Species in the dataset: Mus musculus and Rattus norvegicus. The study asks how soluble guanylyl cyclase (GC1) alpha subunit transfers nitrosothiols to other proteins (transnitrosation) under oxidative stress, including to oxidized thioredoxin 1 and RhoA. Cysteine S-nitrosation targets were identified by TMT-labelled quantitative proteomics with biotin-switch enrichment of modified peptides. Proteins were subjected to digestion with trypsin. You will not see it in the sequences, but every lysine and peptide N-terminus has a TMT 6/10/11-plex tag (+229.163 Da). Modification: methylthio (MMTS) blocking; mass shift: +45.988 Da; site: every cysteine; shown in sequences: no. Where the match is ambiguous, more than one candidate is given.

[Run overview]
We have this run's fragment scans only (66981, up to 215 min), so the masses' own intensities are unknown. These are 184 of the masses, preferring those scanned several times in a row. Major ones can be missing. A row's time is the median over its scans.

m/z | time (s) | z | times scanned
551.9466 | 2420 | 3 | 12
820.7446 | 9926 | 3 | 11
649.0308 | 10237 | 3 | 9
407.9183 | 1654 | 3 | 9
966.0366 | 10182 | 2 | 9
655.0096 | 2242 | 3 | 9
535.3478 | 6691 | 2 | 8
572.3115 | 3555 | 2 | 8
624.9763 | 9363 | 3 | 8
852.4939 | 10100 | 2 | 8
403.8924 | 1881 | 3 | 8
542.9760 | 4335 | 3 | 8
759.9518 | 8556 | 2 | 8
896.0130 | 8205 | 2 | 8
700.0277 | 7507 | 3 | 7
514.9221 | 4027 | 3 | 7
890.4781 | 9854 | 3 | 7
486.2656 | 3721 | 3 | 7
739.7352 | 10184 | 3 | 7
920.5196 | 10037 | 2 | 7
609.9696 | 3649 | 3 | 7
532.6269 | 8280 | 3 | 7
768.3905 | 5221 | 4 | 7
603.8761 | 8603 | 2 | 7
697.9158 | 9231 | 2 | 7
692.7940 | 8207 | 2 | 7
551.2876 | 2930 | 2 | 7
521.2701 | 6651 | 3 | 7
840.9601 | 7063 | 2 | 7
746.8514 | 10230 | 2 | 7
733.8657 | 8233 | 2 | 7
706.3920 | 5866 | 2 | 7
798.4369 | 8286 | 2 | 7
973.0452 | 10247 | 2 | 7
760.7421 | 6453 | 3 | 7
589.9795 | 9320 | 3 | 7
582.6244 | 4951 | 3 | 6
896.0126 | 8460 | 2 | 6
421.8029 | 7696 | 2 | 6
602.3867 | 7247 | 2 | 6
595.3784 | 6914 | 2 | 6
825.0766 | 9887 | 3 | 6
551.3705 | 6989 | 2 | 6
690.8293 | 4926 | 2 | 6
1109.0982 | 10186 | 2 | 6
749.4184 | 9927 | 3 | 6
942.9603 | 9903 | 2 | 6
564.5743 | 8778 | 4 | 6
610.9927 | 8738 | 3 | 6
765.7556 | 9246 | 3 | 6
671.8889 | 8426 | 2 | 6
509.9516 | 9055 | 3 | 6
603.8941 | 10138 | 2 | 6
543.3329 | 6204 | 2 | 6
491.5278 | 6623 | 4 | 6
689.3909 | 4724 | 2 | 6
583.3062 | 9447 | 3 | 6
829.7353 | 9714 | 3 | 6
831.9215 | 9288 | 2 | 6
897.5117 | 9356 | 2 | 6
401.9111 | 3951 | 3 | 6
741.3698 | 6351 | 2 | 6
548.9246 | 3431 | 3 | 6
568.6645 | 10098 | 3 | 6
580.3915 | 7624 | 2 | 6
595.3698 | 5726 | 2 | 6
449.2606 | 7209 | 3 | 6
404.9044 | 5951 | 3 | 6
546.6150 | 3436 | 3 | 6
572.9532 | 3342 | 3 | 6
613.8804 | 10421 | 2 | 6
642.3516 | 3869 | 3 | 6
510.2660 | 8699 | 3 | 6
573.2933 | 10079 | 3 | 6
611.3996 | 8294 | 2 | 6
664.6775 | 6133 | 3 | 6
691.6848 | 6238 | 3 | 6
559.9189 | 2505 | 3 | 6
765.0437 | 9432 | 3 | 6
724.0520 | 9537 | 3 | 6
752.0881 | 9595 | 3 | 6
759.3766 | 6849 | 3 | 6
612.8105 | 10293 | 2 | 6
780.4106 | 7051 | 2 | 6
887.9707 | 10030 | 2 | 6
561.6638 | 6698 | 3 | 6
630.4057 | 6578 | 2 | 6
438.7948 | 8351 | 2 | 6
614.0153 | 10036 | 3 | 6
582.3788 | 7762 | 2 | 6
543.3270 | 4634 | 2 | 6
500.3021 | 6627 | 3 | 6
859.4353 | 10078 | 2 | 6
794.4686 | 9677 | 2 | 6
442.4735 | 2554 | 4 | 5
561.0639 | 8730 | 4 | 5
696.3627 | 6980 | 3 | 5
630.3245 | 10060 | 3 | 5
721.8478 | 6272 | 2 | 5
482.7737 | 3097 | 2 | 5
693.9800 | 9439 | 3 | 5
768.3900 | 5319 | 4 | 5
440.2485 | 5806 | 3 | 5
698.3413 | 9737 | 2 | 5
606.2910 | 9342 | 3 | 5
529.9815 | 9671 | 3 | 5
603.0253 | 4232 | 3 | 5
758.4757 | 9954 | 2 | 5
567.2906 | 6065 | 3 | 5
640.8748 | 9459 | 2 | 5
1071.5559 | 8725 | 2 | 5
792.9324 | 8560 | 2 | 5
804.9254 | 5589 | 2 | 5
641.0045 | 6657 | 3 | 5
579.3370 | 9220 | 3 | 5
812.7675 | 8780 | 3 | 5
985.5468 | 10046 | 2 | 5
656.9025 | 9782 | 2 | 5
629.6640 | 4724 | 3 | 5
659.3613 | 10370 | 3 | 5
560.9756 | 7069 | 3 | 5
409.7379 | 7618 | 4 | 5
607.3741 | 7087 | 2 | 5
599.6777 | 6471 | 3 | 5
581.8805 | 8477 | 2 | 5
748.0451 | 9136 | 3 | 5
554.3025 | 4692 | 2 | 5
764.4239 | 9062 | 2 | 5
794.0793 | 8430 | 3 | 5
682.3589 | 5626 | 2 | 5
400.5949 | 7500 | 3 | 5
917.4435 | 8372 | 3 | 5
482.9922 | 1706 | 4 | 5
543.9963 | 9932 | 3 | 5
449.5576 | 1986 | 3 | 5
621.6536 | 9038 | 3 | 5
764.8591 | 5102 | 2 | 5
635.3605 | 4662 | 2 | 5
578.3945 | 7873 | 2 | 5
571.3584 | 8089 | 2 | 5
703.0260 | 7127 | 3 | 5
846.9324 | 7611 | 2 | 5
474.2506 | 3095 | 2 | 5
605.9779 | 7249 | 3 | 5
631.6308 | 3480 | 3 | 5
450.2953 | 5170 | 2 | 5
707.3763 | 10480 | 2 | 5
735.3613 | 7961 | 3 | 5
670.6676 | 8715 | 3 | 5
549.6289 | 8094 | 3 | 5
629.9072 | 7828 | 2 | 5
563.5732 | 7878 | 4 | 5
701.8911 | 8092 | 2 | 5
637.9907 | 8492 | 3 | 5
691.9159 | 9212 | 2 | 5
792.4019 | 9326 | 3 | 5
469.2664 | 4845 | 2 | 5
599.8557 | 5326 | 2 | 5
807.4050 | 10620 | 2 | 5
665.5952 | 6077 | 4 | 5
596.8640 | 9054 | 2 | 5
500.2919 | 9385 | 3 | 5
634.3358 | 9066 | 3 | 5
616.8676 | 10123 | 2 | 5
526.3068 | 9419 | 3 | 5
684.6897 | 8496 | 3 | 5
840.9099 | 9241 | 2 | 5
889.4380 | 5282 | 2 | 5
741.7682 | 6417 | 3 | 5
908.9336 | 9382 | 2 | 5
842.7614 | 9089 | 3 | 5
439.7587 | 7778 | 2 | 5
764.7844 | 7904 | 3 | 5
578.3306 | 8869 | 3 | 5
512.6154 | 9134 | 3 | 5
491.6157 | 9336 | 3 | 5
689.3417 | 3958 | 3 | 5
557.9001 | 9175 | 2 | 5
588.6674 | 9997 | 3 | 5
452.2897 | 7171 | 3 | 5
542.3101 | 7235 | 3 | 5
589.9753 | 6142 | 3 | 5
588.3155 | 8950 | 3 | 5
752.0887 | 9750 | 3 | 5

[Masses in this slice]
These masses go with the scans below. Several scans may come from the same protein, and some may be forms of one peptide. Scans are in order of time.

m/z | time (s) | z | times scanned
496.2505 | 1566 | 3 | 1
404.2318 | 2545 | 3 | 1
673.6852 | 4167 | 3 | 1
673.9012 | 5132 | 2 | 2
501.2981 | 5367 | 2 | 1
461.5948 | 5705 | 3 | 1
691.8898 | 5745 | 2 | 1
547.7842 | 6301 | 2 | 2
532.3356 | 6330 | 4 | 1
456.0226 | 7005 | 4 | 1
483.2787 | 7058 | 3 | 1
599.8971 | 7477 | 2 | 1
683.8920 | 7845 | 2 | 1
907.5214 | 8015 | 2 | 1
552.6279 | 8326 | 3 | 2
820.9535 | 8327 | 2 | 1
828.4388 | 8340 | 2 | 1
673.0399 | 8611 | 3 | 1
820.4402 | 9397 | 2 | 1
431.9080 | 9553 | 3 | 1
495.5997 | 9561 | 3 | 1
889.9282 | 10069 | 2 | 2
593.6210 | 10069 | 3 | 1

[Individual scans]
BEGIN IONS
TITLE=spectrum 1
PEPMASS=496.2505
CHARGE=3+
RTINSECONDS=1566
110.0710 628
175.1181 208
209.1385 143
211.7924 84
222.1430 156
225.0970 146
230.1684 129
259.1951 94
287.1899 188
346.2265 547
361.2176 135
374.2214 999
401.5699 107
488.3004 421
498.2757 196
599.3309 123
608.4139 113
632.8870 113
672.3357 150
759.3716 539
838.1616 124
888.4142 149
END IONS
Identified fragments:
- immonium H, 110.0710
- y1, 175.1181
- internal-SH, 225.0970
- cleaved tag, 230.1684
- a1, 259.1951
- b1, 287.1899
- a2, 346.2265
- y3, 361.2176
- b2, 374.2214
- y4, 498.2757
- b4, 599.3309
- y6, 672.3357
- y7, 759.3716
- y8, 888.4142
First choice: GSPQESSSHVSR (almost certain)

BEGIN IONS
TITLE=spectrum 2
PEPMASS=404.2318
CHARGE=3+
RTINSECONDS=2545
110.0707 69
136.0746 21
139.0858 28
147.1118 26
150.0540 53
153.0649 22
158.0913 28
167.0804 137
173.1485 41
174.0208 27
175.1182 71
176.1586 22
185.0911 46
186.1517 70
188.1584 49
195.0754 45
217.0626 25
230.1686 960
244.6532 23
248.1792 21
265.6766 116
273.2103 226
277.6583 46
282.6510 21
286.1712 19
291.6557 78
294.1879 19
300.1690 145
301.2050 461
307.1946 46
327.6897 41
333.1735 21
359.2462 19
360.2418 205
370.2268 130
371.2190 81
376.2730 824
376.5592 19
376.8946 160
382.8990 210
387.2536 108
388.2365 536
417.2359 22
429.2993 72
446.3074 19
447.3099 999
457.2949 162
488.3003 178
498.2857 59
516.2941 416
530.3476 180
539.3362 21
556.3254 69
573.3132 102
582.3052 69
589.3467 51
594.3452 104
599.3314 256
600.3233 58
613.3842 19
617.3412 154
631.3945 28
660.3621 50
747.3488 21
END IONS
Identified fragments:
- cleaved tag, 230.1686
- a1, 273.2103
- b1, 301.2050
- y1-NH3, 359.2462
- a2, 360.2418
- b2-H2O, 370.2268
- y1, 376.2730
- prec-CH4SO+++, 382.8990
- b2, 388.2365
- y2-H2O, 429.2993
- y2, 447.3099
- a3, 488.3003
- b3-H2O, 498.2857
- b3, 516.2941
- y3-CH4SO, 530.3476
- a4, 589.3467
- y3, 594.3452
- b4-H2O, 599.3314
- b4, 617.3412
- y4-CH4SO, 631.3945
- b5-NH3, 747.3488
First choice: ASQTM[Oxidation]AK (almost certain)

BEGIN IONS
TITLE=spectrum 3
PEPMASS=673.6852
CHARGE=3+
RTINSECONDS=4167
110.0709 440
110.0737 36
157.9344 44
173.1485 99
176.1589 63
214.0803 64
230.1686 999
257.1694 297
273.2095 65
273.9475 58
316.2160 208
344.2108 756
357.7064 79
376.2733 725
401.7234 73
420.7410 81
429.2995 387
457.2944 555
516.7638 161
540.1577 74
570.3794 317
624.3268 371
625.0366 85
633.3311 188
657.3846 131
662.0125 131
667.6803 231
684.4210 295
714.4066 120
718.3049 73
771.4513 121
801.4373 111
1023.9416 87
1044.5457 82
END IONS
Identified fragments:
- immonium H, 110.0709
- cleaved tag, 230.1686
- y2++, 257.1694
- a1, 316.2160
- b1, 344.2108
- y5++, 357.7064
- y1, 376.2733
- a2, 429.2995
- b2, 457.2944
- y9++, 516.7638
- b3, 570.3794
- y4, 657.3846
- prec-H2O+++, 667.6803
- b4, 684.4210
- y5, 714.4066
- b5, 771.4513
- y6, 801.4373
- b8, 1044.5457
First choice: NIINSSEGSSSGSGHK (almost certain)

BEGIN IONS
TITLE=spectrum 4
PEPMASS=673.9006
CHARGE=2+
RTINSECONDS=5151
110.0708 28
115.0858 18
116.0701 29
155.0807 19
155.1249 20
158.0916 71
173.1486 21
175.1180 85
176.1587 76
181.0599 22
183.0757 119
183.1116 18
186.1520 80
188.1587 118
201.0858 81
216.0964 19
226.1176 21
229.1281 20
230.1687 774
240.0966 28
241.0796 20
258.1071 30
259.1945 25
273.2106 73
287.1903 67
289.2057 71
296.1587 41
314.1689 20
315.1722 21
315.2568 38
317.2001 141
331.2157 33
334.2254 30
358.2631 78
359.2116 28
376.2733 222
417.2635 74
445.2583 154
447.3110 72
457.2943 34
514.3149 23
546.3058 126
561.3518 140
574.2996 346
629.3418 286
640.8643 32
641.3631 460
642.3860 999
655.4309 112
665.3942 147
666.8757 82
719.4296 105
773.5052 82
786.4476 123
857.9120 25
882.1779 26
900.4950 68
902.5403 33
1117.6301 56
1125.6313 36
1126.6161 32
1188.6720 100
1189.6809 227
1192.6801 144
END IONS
Identified fragments:
- cleaved tag, 230.1687
- a1, 289.2057
- b1, 317.2001
- y1-H2O, 358.2631
- y1, 376.2733
- a2, 417.2635
- b2, 445.2583
- y2, 447.3110
- a3, 546.3058
- y3, 561.3518
- b3, 574.2996
- prec-NH3++, 665.3942
- y5, 773.5052
- b5, 786.4476
- b6, 900.4950
- y6, 902.5403
First choice: SQEVINAK (almost certain)

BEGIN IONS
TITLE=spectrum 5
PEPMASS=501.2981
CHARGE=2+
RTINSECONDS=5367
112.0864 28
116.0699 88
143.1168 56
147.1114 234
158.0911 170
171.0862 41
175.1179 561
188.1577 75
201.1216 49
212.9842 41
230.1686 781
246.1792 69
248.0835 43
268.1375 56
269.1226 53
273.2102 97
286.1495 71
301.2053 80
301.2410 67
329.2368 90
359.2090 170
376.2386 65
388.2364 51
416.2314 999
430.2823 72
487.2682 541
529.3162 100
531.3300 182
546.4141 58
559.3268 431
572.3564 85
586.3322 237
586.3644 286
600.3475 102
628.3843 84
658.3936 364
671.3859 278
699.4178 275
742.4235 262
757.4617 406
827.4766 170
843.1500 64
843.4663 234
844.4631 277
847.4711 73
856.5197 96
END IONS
Identified fragments:
- immonium R-NH3, 112.0864
- y1-NH3, 158.0911
- y1, 175.1179
- cleaved tag, 230.1686
- a1, 273.2102
- y2-NH3, 286.1495
- b1, 301.2053
- a2, 388.2364
- b2, 416.2314
- b3, 529.3162
- b4, 586.3322
- y5, 586.3644
- b5, 699.4178
- b6, 827.4766
First choice: ADLGLQR (almost certain)

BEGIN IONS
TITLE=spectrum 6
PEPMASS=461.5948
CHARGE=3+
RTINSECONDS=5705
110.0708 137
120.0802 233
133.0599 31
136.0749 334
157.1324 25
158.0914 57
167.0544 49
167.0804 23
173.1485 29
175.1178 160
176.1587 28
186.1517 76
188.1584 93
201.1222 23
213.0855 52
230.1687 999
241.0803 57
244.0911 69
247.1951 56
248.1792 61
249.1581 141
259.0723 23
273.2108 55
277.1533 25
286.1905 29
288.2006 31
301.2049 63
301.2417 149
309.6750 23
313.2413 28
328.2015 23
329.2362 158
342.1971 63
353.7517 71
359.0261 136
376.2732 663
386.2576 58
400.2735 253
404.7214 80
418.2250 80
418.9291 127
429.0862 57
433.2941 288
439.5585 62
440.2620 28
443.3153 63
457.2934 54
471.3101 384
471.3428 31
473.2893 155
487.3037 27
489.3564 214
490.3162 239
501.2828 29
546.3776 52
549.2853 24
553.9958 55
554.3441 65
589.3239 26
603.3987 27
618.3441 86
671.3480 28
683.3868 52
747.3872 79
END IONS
Identified fragments:
- cleaved tag, 230.1687
- a1, 301.2417
- b1, 329.2362
- y1, 376.2732
- b2, 400.2735
- prec-CH4SO+++, 440.2620
- a3, 443.3153
- b3, 471.3101
- y2-H2O, 471.3428
- y2, 489.3564
- b4-CH4SO, 554.3441
- b4, 618.3441
- b5-CH4SO, 683.3868
- b5, 747.3872
First choice: VAAM[Oxidation]EM[Oxidation]LK (almost certain)

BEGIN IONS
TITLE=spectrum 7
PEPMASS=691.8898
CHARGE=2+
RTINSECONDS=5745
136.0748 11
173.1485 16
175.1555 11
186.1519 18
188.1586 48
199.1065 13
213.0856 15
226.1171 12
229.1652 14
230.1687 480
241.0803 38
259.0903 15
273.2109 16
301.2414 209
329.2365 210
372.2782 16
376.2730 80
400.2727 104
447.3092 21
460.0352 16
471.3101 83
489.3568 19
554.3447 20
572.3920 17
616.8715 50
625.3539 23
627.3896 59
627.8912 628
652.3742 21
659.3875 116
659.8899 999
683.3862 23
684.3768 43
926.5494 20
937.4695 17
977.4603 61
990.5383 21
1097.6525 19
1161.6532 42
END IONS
The same neutral mass as scan 6, in a different charge state. The peaks in common include scan 6's b1, b2, b3, y1 and y2.
Identified fragments:
- cleaved tag, 230.1687
- a1, 301.2414
- b1, 329.2365
- a2, 372.2782
- y1, 376.2730
- b2, 400.2727
- b3, 471.3101
- y2, 489.3568
- b4-CH4SO, 554.3447
- y3-CH4SO, 572.3920
- prec-CH4SO++, 659.8899
- b5-CH4SO, 683.3862
- y7-CH4SO, 990.5383
First choice: VAAM[Oxidation]EM[Oxidation]LK (almost certain)

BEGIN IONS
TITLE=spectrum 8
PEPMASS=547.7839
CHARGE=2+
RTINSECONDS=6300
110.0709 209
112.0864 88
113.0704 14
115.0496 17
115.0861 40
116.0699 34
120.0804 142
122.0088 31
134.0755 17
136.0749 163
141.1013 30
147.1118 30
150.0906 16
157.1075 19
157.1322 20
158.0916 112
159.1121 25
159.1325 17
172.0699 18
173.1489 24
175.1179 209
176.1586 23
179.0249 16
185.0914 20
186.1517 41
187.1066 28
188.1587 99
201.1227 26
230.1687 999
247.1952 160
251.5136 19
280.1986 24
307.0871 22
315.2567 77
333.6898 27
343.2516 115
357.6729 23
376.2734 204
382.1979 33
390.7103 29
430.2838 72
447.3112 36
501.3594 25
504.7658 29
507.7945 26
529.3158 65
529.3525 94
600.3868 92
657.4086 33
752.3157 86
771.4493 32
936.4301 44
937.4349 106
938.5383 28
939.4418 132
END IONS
Identified fragments:
- immonium R-NH3, 112.0864
- y1-H2O, 157.1075
- y1-NH3, 158.0916
- y1, 175.1179
- cleaved tag, 230.1687
- y2-NH3, 307.0871
- a1, 315.2567
- b1, 343.2516
- b2, 430.2838
- a3, 501.3594
- b3, 529.3525
- b4, 600.3868
- b5, 657.4086
- y7, 752.3157
- b6, 771.4493
First choice: LSVAGNCR (almost certain)

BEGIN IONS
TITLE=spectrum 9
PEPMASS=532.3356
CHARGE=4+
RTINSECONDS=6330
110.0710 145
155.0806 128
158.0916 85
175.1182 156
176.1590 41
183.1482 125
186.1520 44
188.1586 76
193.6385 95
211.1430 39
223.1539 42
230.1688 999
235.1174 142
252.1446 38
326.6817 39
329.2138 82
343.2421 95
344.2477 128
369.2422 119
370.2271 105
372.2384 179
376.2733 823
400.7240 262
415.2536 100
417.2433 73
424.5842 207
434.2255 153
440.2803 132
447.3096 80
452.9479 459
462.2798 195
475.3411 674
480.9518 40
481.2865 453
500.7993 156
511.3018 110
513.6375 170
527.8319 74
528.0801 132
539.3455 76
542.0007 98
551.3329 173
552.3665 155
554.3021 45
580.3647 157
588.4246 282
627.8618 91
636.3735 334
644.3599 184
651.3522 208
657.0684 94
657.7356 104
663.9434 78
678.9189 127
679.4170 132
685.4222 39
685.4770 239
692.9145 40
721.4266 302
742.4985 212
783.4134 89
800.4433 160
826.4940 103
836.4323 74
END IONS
Identified fragments:
- internal-GP, 155.0806
- internal-PL-CO, 183.1482
- b1++, 193.6385
- internal-PL, 211.1430
- cleaved tag, 230.1688
- y4++, 343.2421
- y1, 376.2733
- b5++, 400.7240
- b7+++, 424.5842
- b2-NH3, 440.2803
- b8+++, 462.2798
- y2, 475.3411
- b9+++, 481.2865
- b10+++, 513.6375
- prec-H2O++++, 527.8319
- prec-NH3++++, 528.0801
- b3-NH3, 539.3455
- b11+++, 551.3329
- y3, 588.4246
- b7-NH3++, 627.8618
- b7++, 636.3735
- y8++, 663.9434
- b4, 685.4222
- y4, 685.4770
- b8++, 692.9145
- b9++, 721.4266
- y5, 742.4985
- b5-NH3, 783.4134
- b5, 800.4433
- b11++, 826.4940
First choice: RAVEDKNIGPLVK (almost certain)
Apparently also in the isolation window: M[Oxidation]GPLINAPHLER [z=3] - y1 175.1182, y3 417.2433, b2 434.2255, y4 554.3021, b4 644.3599, y5 651.3522, y7 836.4323

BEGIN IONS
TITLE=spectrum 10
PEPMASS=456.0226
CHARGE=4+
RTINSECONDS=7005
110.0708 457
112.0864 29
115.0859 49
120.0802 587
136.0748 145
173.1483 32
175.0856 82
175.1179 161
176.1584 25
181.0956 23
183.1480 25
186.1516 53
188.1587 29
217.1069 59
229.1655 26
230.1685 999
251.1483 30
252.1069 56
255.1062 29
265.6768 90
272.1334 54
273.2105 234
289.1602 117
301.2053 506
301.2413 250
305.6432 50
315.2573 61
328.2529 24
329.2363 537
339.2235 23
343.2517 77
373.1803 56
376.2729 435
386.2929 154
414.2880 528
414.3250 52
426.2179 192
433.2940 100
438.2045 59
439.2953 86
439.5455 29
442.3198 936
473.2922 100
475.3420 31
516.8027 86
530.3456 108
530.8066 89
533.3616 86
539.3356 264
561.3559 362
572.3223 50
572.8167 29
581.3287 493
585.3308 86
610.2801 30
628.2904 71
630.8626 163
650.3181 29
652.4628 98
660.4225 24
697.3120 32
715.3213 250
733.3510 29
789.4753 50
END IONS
Identified fragments:
- immonium H, 110.0708
- immonium R-NH3, 112.0864
- immonium F, 120.0802
- immonium Y, 136.0748
- cleaved tag, 230.1685
- internal-HL, 251.1483
- internal-DR, 272.1334
- a1, 273.2105
- b1, 301.2053
- internal-TDR, 373.1803
- y1, 376.2729
- a2, 386.2929
- b2, 414.2880
- y5++, 473.2922
- b7++, 516.8027
- y6++, 530.8066
- a3, 533.3616
- y2, 539.3356
- b3, 561.3559
- y7-H2O++, 572.3223
- y7-NH3++, 572.8167
- y7++, 581.3287
- b8++, 585.3308
- y8++, 630.8626
- b4, 660.4225
- y4, 789.4753
First choice: AIFVTDRHLYK (almost certain)

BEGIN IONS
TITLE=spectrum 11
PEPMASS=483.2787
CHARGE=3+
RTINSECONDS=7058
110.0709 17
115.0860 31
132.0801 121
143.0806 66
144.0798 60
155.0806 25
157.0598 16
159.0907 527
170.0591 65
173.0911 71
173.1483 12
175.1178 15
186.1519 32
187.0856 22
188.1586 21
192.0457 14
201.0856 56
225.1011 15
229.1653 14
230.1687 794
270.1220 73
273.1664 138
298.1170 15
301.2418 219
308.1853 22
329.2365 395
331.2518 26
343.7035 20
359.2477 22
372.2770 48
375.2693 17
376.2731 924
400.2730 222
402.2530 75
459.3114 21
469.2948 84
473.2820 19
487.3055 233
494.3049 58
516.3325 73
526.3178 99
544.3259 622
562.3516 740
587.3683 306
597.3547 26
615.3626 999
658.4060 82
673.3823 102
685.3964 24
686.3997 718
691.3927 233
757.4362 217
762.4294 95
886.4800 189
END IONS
Identified fragments:
- internal-AA-CO, 115.0860
- internal-AA, 143.0806
- immonium W, 159.0907
- internal-AE-CO, 173.0911
- internal-AE, 201.0856
- cleaved tag, 230.1687
- y2-NH3++, 273.1664
- a1, 301.2418
- b1, 329.2365
- y1-NH3, 359.2477
- a2, 372.2770
- y1, 376.2731
- b2, 400.2730
- a3, 459.3114
- b3-H2O, 469.2948
- b3, 487.3055
- a4, 516.3325
- b4-H2O, 526.3178
- b4, 544.3259
- y2, 562.3516
- a5, 587.3683
- b5-H2O, 597.3547
- b5, 615.3626
- a6, 658.4060
- y3-H2O, 673.3823
- b6, 686.3997
- y3, 691.3927
- b7, 757.4362
- y4, 762.4294
- b8, 886.4800
First choice: VASGAAAEWK (almost certain)

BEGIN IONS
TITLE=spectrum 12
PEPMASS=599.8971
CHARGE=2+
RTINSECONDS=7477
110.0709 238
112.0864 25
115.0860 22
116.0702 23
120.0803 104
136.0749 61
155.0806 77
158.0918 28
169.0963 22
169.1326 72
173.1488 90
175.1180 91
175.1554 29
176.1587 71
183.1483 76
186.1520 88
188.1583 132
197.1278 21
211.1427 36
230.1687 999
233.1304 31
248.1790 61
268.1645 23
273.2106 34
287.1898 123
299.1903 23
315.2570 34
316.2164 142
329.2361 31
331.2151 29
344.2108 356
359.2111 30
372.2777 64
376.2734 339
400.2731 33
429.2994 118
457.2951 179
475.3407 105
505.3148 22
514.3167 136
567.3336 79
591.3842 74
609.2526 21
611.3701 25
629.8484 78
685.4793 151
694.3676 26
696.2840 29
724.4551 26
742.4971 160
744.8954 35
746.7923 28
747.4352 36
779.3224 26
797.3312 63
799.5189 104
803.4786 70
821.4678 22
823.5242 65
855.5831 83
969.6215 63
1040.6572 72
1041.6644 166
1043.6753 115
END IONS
Relative to scan 9, the neutral mass is about 927.53 Da lighter. Recurring here: scan 9's y1, y2, y4 and y5.
Identified fragments:
- cleaved tag, 230.1687
- internal-IGP, 268.1645
- a1, 316.2164
- b1, 344.2108
- y1, 376.2734
- a2, 429.2994
- b2, 457.2951
- y2, 475.3407
- b3, 514.3167
- prec-NH3++, 591.3842
- b4, 611.3701
- y4, 685.4793
- b5, 724.4551
- y5, 742.4971
- b6, 823.5242
- y6, 855.5831
First choice: NIGPLVK (highly likely)

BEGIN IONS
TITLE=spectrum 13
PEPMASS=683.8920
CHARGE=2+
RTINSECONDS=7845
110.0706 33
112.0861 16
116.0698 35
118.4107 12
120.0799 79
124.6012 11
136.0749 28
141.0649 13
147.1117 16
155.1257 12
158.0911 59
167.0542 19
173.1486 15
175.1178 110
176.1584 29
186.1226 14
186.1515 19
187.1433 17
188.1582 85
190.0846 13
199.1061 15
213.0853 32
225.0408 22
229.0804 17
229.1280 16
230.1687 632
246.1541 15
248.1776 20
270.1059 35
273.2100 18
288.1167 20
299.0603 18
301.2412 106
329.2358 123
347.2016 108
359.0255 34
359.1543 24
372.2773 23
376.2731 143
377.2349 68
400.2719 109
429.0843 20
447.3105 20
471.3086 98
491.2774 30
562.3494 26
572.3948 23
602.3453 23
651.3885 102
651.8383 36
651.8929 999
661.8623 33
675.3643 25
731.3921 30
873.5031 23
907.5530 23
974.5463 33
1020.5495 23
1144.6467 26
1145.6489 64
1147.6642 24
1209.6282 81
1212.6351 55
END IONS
Relative to scan 6, this peptide measures about 15.99 Da lighter. The peaks in common include scan 6's b1, b2, b3 and y1. Shifted by that mass: scan 6's b4 to 602.3453, b5 to 731.3921.
Identified fragments:
- cleaved tag, 230.1687
- a1, 301.2412
- b1, 329.2358
- a2, 372.2773
- y1, 376.2731
- b2, 400.2719
- b3, 471.3086
- y3-CH4SO, 572.3948
- b4, 602.3453
- prec-CH4SO++, 651.8929
- b5, 731.3921
- y7-CH4SO, 974.5463
First choice: VAAMEM[Oxidation]LK (almost certain)

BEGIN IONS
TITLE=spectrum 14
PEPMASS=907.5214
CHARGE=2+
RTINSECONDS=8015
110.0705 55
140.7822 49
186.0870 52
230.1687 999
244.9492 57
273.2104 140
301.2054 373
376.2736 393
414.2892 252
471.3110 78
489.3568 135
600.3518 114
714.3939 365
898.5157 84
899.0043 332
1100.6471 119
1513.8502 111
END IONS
Identified fragments:
- cleaved tag, 230.1687
- a1, 273.2104
- b1, 301.2054
- y1, 376.2736
- b6, 714.3939
- b8, 898.5157
- prec-NH3++, 899.0043
- y9, 1100.6471
First choice: AASGPTLALPSEGGK (highly likely)

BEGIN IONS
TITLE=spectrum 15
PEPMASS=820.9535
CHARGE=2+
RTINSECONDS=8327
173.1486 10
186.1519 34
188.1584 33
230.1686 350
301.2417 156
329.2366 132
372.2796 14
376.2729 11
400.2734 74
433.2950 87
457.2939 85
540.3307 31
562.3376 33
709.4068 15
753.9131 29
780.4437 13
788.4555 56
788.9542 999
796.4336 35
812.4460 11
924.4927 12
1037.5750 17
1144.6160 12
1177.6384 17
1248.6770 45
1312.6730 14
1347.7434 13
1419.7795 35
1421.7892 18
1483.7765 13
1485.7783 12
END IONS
Identified fragments:
- cleaved tag, 230.1686
- a1, 301.2417
- b1, 329.2366
- a2, 372.2796
- y1, 376.2729
- b2, 400.2734
- y2, 433.2950
- b3, 457.2939
- b4-CH4SO, 540.3307
- y3, 562.3376
- y4, 709.4068
- prec-CH4SO++, 788.9542
- y5, 796.4336
- prec-NH3++, 812.4460
- y6, 924.4927
- y7, 1037.5750
- b9-CH4SO, 1144.6160
- y9-CH4SO, 1177.6384
- y10-CH4SO, 1248.6770
- y10, 1312.6730
First choice: VAGM[Oxidation]LQSFEGK (almost certain)

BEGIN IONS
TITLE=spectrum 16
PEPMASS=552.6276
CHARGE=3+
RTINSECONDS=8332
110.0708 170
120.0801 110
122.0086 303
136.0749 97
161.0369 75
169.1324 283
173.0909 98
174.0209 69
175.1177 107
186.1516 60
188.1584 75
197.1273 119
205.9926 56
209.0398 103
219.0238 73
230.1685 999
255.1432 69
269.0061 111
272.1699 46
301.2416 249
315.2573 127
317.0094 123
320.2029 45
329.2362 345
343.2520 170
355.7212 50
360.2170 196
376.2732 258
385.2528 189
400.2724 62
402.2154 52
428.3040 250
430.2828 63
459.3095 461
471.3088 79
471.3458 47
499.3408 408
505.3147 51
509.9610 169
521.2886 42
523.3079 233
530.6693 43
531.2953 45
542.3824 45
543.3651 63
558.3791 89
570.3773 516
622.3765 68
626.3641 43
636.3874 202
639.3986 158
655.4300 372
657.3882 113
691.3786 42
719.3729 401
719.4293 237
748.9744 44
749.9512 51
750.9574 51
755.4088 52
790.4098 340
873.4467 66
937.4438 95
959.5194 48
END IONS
Identified fragments:
- cleaved tag, 230.1685
- a1, 301.2416
- b1, 329.2362
- y4++, 360.2170
- y1, 376.2732
- b2, 428.3040
- y2-CH4SO, 459.3095
- a3, 471.3458
- b3, 499.3408
- y2, 523.3079
- prec-CH4SO+++, 531.2953
- a4, 542.3824
- y3-CH4SO, 558.3791
- b4, 570.3773
- y3, 622.3765
- y4-CH4SO, 655.4300
- a5, 691.3786
- b5, 719.3729
- y4, 719.4293
- b6, 790.4098
- b7-CH4SO, 873.4467
- b7, 937.4438
First choice: VVAACAM[Oxidation]PVM[Oxidation]K (almost certain)

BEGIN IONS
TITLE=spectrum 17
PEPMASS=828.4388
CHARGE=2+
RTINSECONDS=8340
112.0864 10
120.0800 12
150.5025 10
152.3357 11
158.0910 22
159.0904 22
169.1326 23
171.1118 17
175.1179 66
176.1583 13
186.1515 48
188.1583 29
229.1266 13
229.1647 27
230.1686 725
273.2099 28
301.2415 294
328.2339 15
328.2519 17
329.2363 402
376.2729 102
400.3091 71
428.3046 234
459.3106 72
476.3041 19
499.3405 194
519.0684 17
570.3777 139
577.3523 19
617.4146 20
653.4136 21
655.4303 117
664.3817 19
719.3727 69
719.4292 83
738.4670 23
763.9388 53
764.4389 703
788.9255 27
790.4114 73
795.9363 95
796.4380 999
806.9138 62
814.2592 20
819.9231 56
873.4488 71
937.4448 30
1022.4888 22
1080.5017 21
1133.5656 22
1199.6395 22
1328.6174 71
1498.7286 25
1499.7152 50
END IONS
The same neutral mass as scan 16, in a different charge state and at about the same time. Shared peaks include that scan's b2, b3, b4, b5, b6, b7, y1 and y4.
Identified fragments:
- cleaved tag, 230.1686
- a1, 301.2415
- b1, 329.2363
- y1, 376.2729
- a2, 400.3091
- b2, 428.3046
- y2-CH4SO, 459.3106
- b3, 499.3405
- b4, 570.3777
- y4-CH4SO, 655.4303
- b5, 719.3727
- y4, 719.4292
- b6, 790.4114
- prec-CH4SO++, 796.4380
- prec-NH3++, 819.9231
- b7-CH4SO, 873.4488
- b7, 937.4448
- b9, 1133.5656
First choice: VVAACAM[Oxidation]PVM[Oxidation]K (almost certain)

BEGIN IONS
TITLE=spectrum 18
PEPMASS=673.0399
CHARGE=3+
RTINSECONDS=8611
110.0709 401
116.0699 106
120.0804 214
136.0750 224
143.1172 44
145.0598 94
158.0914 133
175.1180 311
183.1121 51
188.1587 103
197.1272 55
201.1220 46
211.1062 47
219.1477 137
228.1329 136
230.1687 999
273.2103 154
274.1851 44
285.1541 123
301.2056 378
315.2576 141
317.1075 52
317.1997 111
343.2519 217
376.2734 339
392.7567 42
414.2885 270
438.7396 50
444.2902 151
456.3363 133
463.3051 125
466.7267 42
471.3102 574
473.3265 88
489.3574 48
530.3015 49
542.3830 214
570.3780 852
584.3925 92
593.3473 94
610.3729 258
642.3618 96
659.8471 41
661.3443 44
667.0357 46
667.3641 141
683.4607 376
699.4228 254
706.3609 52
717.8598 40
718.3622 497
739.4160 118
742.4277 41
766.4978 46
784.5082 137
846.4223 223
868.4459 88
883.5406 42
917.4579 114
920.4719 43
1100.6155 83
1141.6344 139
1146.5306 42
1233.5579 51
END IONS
Identified fragments:
- immonium H, 110.0709
- immonium F, 120.0804
- cleaved tag, 230.1687
- a1, 315.2576
- b1, 343.2519
- y1, 376.2734
- y5++, 438.7396
- b2, 456.3363
- y2, 463.3051
- b3, 584.3925
- y3-NH3, 593.3473
- y3, 610.3729
- y10++, 659.8471
- prec-H2O+++, 667.0357
- prec-NH3+++, 667.3641
- b4, 699.4228
- y4, 739.4160
- b6, 883.5406
- b9, 1141.6344
First choice: ILQDIASGNHEFSK (almost certain)
Apparently also in the isolation window: AIGVLTSGGDAQGMNAAVR [z=3] - y1 175.1180, y2 274.1851, b2 414.2885, b3 471.3102, y5 530.3015, b4 570.3780, y6 661.3443, b5 683.4607, y7 718.3622, b6 784.5082, y8 846.4223, y9 917.4579, b10 1100.6155, y12 1146.5306, y13 1233.5579

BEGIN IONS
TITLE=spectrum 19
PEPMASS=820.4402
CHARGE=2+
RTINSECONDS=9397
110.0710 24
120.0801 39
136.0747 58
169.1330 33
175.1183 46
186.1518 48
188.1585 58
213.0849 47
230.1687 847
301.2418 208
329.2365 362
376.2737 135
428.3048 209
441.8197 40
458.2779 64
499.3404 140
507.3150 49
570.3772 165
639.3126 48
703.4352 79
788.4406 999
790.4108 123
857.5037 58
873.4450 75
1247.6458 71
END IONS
Relative to scan 16, this peptide measures about 16.00 Da lighter. Recurring here: scan 16's b1, b2, b3, b4, b6 and y1. Shifted by that mass: scan 16's y2 to 507.3150, y4 to 703.4352.
Identified fragments:
- cleaved tag, 230.1687
- a1, 301.2418
- b1, 329.2365
- y1, 376.2737
- b2, 428.3048
- b3, 499.3404
- y2, 507.3150
- b4, 570.3772
- y4, 703.4352
- prec-CH4SO++, 788.4406
- b6, 790.4108
- y6-CH4SO, 857.5037
- b7-CH4SO, 873.4450
- y10-CH4SO, 1247.6458
First choice: VVAACAM[Oxidation]PVMK (almost certain)

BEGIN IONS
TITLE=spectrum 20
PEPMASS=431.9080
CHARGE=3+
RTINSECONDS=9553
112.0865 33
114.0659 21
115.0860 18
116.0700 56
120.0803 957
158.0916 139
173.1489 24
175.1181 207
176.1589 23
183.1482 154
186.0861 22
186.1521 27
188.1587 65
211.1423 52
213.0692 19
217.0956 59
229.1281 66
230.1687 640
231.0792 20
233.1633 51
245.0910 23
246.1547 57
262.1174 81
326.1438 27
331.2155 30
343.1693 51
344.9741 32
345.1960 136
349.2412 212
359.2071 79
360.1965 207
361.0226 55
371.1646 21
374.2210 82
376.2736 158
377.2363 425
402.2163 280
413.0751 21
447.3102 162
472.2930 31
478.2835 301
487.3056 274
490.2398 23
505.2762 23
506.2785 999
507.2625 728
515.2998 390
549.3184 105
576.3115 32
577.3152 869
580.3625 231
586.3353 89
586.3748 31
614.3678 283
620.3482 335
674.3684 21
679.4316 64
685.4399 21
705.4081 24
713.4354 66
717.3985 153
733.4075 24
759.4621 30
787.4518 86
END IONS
Identified fragments:
- immonium R-NH3, 112.0865
- immonium F, 120.0803
- y1-NH3, 158.0916
- y1, 175.1181
- internal-PL-CO, 183.1482
- internal-NA, 186.0861
- internal-PL, 211.1423
- y2-NH3, 229.1281
- cleaved tag, 230.1687
- y2, 246.1547
- internal-FN, 262.1174
- y3-NH3, 343.1693
- a1, 349.2412
- y6++, 359.2071
- y3, 360.1965
- b1, 377.2363
- a2, 478.2835
- y4-NH3, 490.2398
- b2, 506.2785
- y4, 507.2625
- a3, 549.3184
- b3, 577.3152
- y5, 620.3482
- b4, 674.3684
- y6, 717.3985
- b5, 787.4518
First choice: FEAPLFNAR (almost certain)
Apparently also in the isolation window: DGLVVFGK [z=3] - y1 376.2736, b2 402.2163, b3 515.2998, y3 580.3625, b4 614.3678, y4 679.4316, b5 713.4354

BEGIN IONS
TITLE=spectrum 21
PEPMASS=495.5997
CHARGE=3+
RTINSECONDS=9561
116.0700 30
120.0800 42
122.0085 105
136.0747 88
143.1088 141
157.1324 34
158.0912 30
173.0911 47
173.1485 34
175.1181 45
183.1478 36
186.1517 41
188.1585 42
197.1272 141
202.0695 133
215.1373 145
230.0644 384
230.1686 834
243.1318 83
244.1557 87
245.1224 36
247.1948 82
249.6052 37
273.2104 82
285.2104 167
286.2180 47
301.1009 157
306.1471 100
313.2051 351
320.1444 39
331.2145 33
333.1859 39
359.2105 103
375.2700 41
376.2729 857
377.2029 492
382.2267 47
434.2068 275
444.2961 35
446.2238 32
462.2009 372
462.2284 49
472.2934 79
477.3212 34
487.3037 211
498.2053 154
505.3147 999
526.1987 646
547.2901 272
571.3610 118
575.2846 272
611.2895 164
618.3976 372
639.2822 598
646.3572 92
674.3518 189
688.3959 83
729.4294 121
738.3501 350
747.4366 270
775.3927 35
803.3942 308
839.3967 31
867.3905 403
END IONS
Identified fragments:
- internal-EI-CO, 215.1373
- cleaved tag, 230.1686
- internal-EI, 243.1318
- y2-H2O++, 244.1557
- y1, 376.2729
- b1, 377.2029
- b2-CH4SO, 462.2009
- y2-H2O, 487.3037
- a2, 498.2053
- y2, 505.3147
- b2, 526.1987
- b3-CH4SO, 575.2846
- a3, 611.2895
- y3, 618.3976
- b3, 639.2822
- b4-CH4SO, 674.3518
- y4-H2O, 729.4294
- b4, 738.3501
- y4, 747.4366
- b5-CH4SO, 803.3942
- a5, 839.3967
- b5, 867.3905
First choice: M[Oxidation]CLVEIEK (almost certain)

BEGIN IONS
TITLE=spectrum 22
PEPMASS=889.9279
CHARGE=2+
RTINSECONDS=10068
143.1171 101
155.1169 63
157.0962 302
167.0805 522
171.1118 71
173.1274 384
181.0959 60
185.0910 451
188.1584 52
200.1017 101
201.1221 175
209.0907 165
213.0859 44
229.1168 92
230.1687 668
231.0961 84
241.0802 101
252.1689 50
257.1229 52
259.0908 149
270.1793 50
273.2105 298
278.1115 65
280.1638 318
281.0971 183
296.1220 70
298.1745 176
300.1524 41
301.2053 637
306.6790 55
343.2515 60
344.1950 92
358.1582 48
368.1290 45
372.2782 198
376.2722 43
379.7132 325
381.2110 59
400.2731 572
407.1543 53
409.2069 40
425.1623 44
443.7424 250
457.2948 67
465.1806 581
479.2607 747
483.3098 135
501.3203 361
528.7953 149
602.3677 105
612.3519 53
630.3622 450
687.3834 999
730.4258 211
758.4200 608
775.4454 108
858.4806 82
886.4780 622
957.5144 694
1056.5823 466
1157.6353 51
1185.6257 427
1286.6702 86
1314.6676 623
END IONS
Identified fragments:
- internal-AV-CO, 143.1171
- internal-PS-CO, 157.0962
- internal-PS-H2O, 167.0805
- internal-AV, 171.1118
- internal-VT-CO, 173.1274
- internal-PS, 185.0910
- internal-AQ, 200.1017
- internal-VT, 201.1221
- internal-TE-H2O, 213.0859
- internal-VE, 229.1168
- cleaved tag, 230.1687
- internal-TE, 231.0961
- internal-EE-H2O, 241.0802
- internal-GAQ, 257.1229
- internal-EE, 259.0908
- a1, 273.2105
- internal-PSI-H2O, 280.1638
- y2, 281.0971
- internal-PSI, 298.1745
- internal-AVE, 300.1524
- b1, 301.2053
- internal-VEE, 358.1582
- y3, 368.1290
- a2, 372.2782
- b2, 400.2731
- y4, 465.1806
- b3-H2O, 483.3098
- b3, 501.3203
- a4, 602.3677
- b4-H2O, 612.3519
- b4, 630.3622
- b5, 687.3834
- a6, 730.4258
- b6, 758.4200
- a7, 858.4806
- b7, 886.4780
- b8, 957.5144
- b9, 1056.5823
- a10, 1157.6353
- b10, 1185.6257
- a11, 1286.6702
- b11, 1314.6676
First choice: AVTEGAQAVEEPSIC (almost certain)

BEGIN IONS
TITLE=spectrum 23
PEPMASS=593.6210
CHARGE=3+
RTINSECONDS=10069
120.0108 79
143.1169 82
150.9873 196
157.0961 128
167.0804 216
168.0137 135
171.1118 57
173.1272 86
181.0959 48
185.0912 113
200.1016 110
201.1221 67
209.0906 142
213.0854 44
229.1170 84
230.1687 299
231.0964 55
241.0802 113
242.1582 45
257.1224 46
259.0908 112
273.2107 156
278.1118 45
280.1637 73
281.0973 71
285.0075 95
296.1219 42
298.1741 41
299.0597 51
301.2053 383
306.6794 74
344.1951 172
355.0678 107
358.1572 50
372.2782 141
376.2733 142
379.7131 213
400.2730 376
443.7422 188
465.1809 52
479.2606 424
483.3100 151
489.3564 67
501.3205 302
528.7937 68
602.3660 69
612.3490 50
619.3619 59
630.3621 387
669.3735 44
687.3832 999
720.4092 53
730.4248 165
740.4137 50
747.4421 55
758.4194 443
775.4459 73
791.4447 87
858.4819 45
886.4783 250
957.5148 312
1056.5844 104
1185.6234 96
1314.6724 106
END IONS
The same neutral mass as scan 22, in a different charge state and at about the same time. Recurring here: that scan's b6, b7, b8, b9, b10, b11, y2 and y4.
Identified fragments:
- internal-AV-CO, 143.1169
- internal-PS-CO, 157.0961
- internal-PS-H2O, 167.0804
- y1, 168.0137
- internal-AV, 171.1118
- internal-VT-CO, 173.1272
- internal-PS, 185.0912
- internal-AQ, 200.1016
- internal-VT, 201.1221
- internal-TE-H2O, 213.0854
- internal-VE, 229.1170
- cleaved tag, 230.1687
- internal-TE, 231.0964
- internal-EE-H2O, 241.0802
- internal-GAQ, 257.1224
- internal-EE, 259.0908
- a1, 273.2107
- internal-PSI-H2O, 280.1637
- y2, 281.0973
- internal-PSI, 298.1741
- b1, 301.2053
- internal-VEE, 358.1572
- a2, 372.2782
- b2, 400.2730
- y4, 465.1809
- b3-H2O, 483.3100
- b3, 501.3205
- a4, 602.3660
- b4-H2O, 612.3490
- b4, 630.3621
- b5-H2O, 669.3735
- b5, 687.3832
- a6, 730.4248
- b6-H2O, 740.4137
- b6, 758.4194
- a7, 858.4819
- b7, 886.4783
- b8, 957.5148
- b9, 1056.5844
- b10, 1185.6234
- b11, 1314.6724
First choice: AVTEGAQAVEEPSIC (almost certain)

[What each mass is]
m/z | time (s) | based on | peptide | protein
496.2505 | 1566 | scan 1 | GSPQESSSHVSR | Fam110b
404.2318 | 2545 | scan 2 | ASQTM[Oxidation]AK | Ndufs1
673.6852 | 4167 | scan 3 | NIINSSEGSSSGSGHK | Fam110b
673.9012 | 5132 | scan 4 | SQEVINAK | Fam110b
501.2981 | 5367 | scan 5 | ADLGLQR | Myo1d
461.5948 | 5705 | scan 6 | VAAM[Oxidation]EM[Oxidation]LK | Myo1d
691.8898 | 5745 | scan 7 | VAAM[Oxidation]EM[Oxidation]LK | Myo1d
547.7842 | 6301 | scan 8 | LSVAGNCR | Ndufs1
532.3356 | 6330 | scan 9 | RAVEDKNIGPLVK | Ndufs1
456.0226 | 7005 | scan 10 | AIFVTDRHLYK | Myo1d
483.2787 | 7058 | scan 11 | VASGAAAEWK | Ndufs1
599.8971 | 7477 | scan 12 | NIGPLVK | Ndufs1
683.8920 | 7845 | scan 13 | VAAMEM[Oxidation]LK | Myo1d
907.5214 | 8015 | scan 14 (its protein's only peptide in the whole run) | AASGPTLALPSEGGK | Kcnt2 (rests on one peptide)
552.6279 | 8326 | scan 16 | VVAACAM[Oxidation]PVM[Oxidation]K | Ndufs1
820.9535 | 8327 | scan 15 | VAGM[Oxidation]LQSFEGK | Ndufs1
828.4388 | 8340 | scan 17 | VVAACAM[Oxidation]PVM[Oxidation]K | Ndufs1
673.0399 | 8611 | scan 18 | ILQDIASGNHEFSK | Ndufs1
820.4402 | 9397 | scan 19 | VVAACAM[Oxidation]PVMK | Ndufs1
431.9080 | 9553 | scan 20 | FEAPLFNAR | Ndufs1
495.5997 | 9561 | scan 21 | M[Oxidation]CLVEIEK | Ndufs1
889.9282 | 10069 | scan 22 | AVTEGAQAVEEPSIC | Ndufs1
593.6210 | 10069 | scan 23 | AVTEGAQAVEEPSIC | Ndufs1

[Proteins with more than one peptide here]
- Scans 1, 3 and 4: 3 peptides of Protein FAM110B (Fam110b, Q5BJX5, Rattus norvegicus). These scans cover residues 64-71, 123-138 and 171-182 of its 366 residues.
- Scans 2, 8, 9, 11, 12, 15, 16, 17, 18, 19, 20, 21, 22 and 23: 11 peptides of NADH-ubiquinone oxidoreductase 75 kDa subunit, mitochondrial (Ndufs1, Q66HF1, Rattus norvegicus). These scans cover residues 69-84, 88-98, 158-170, 326-336, 409-417, 451-464, 502-511, 703-709 and 713-727 of its 727 residues.
- Scans 5, 6, 7, 10 and 13: 3 peptides of Unconventional myosin-Id (Myo1d, Q63357, Rattus norvegicus). These scans cover residues 804-811, 815-821 and 876-886 of its 1006 residues.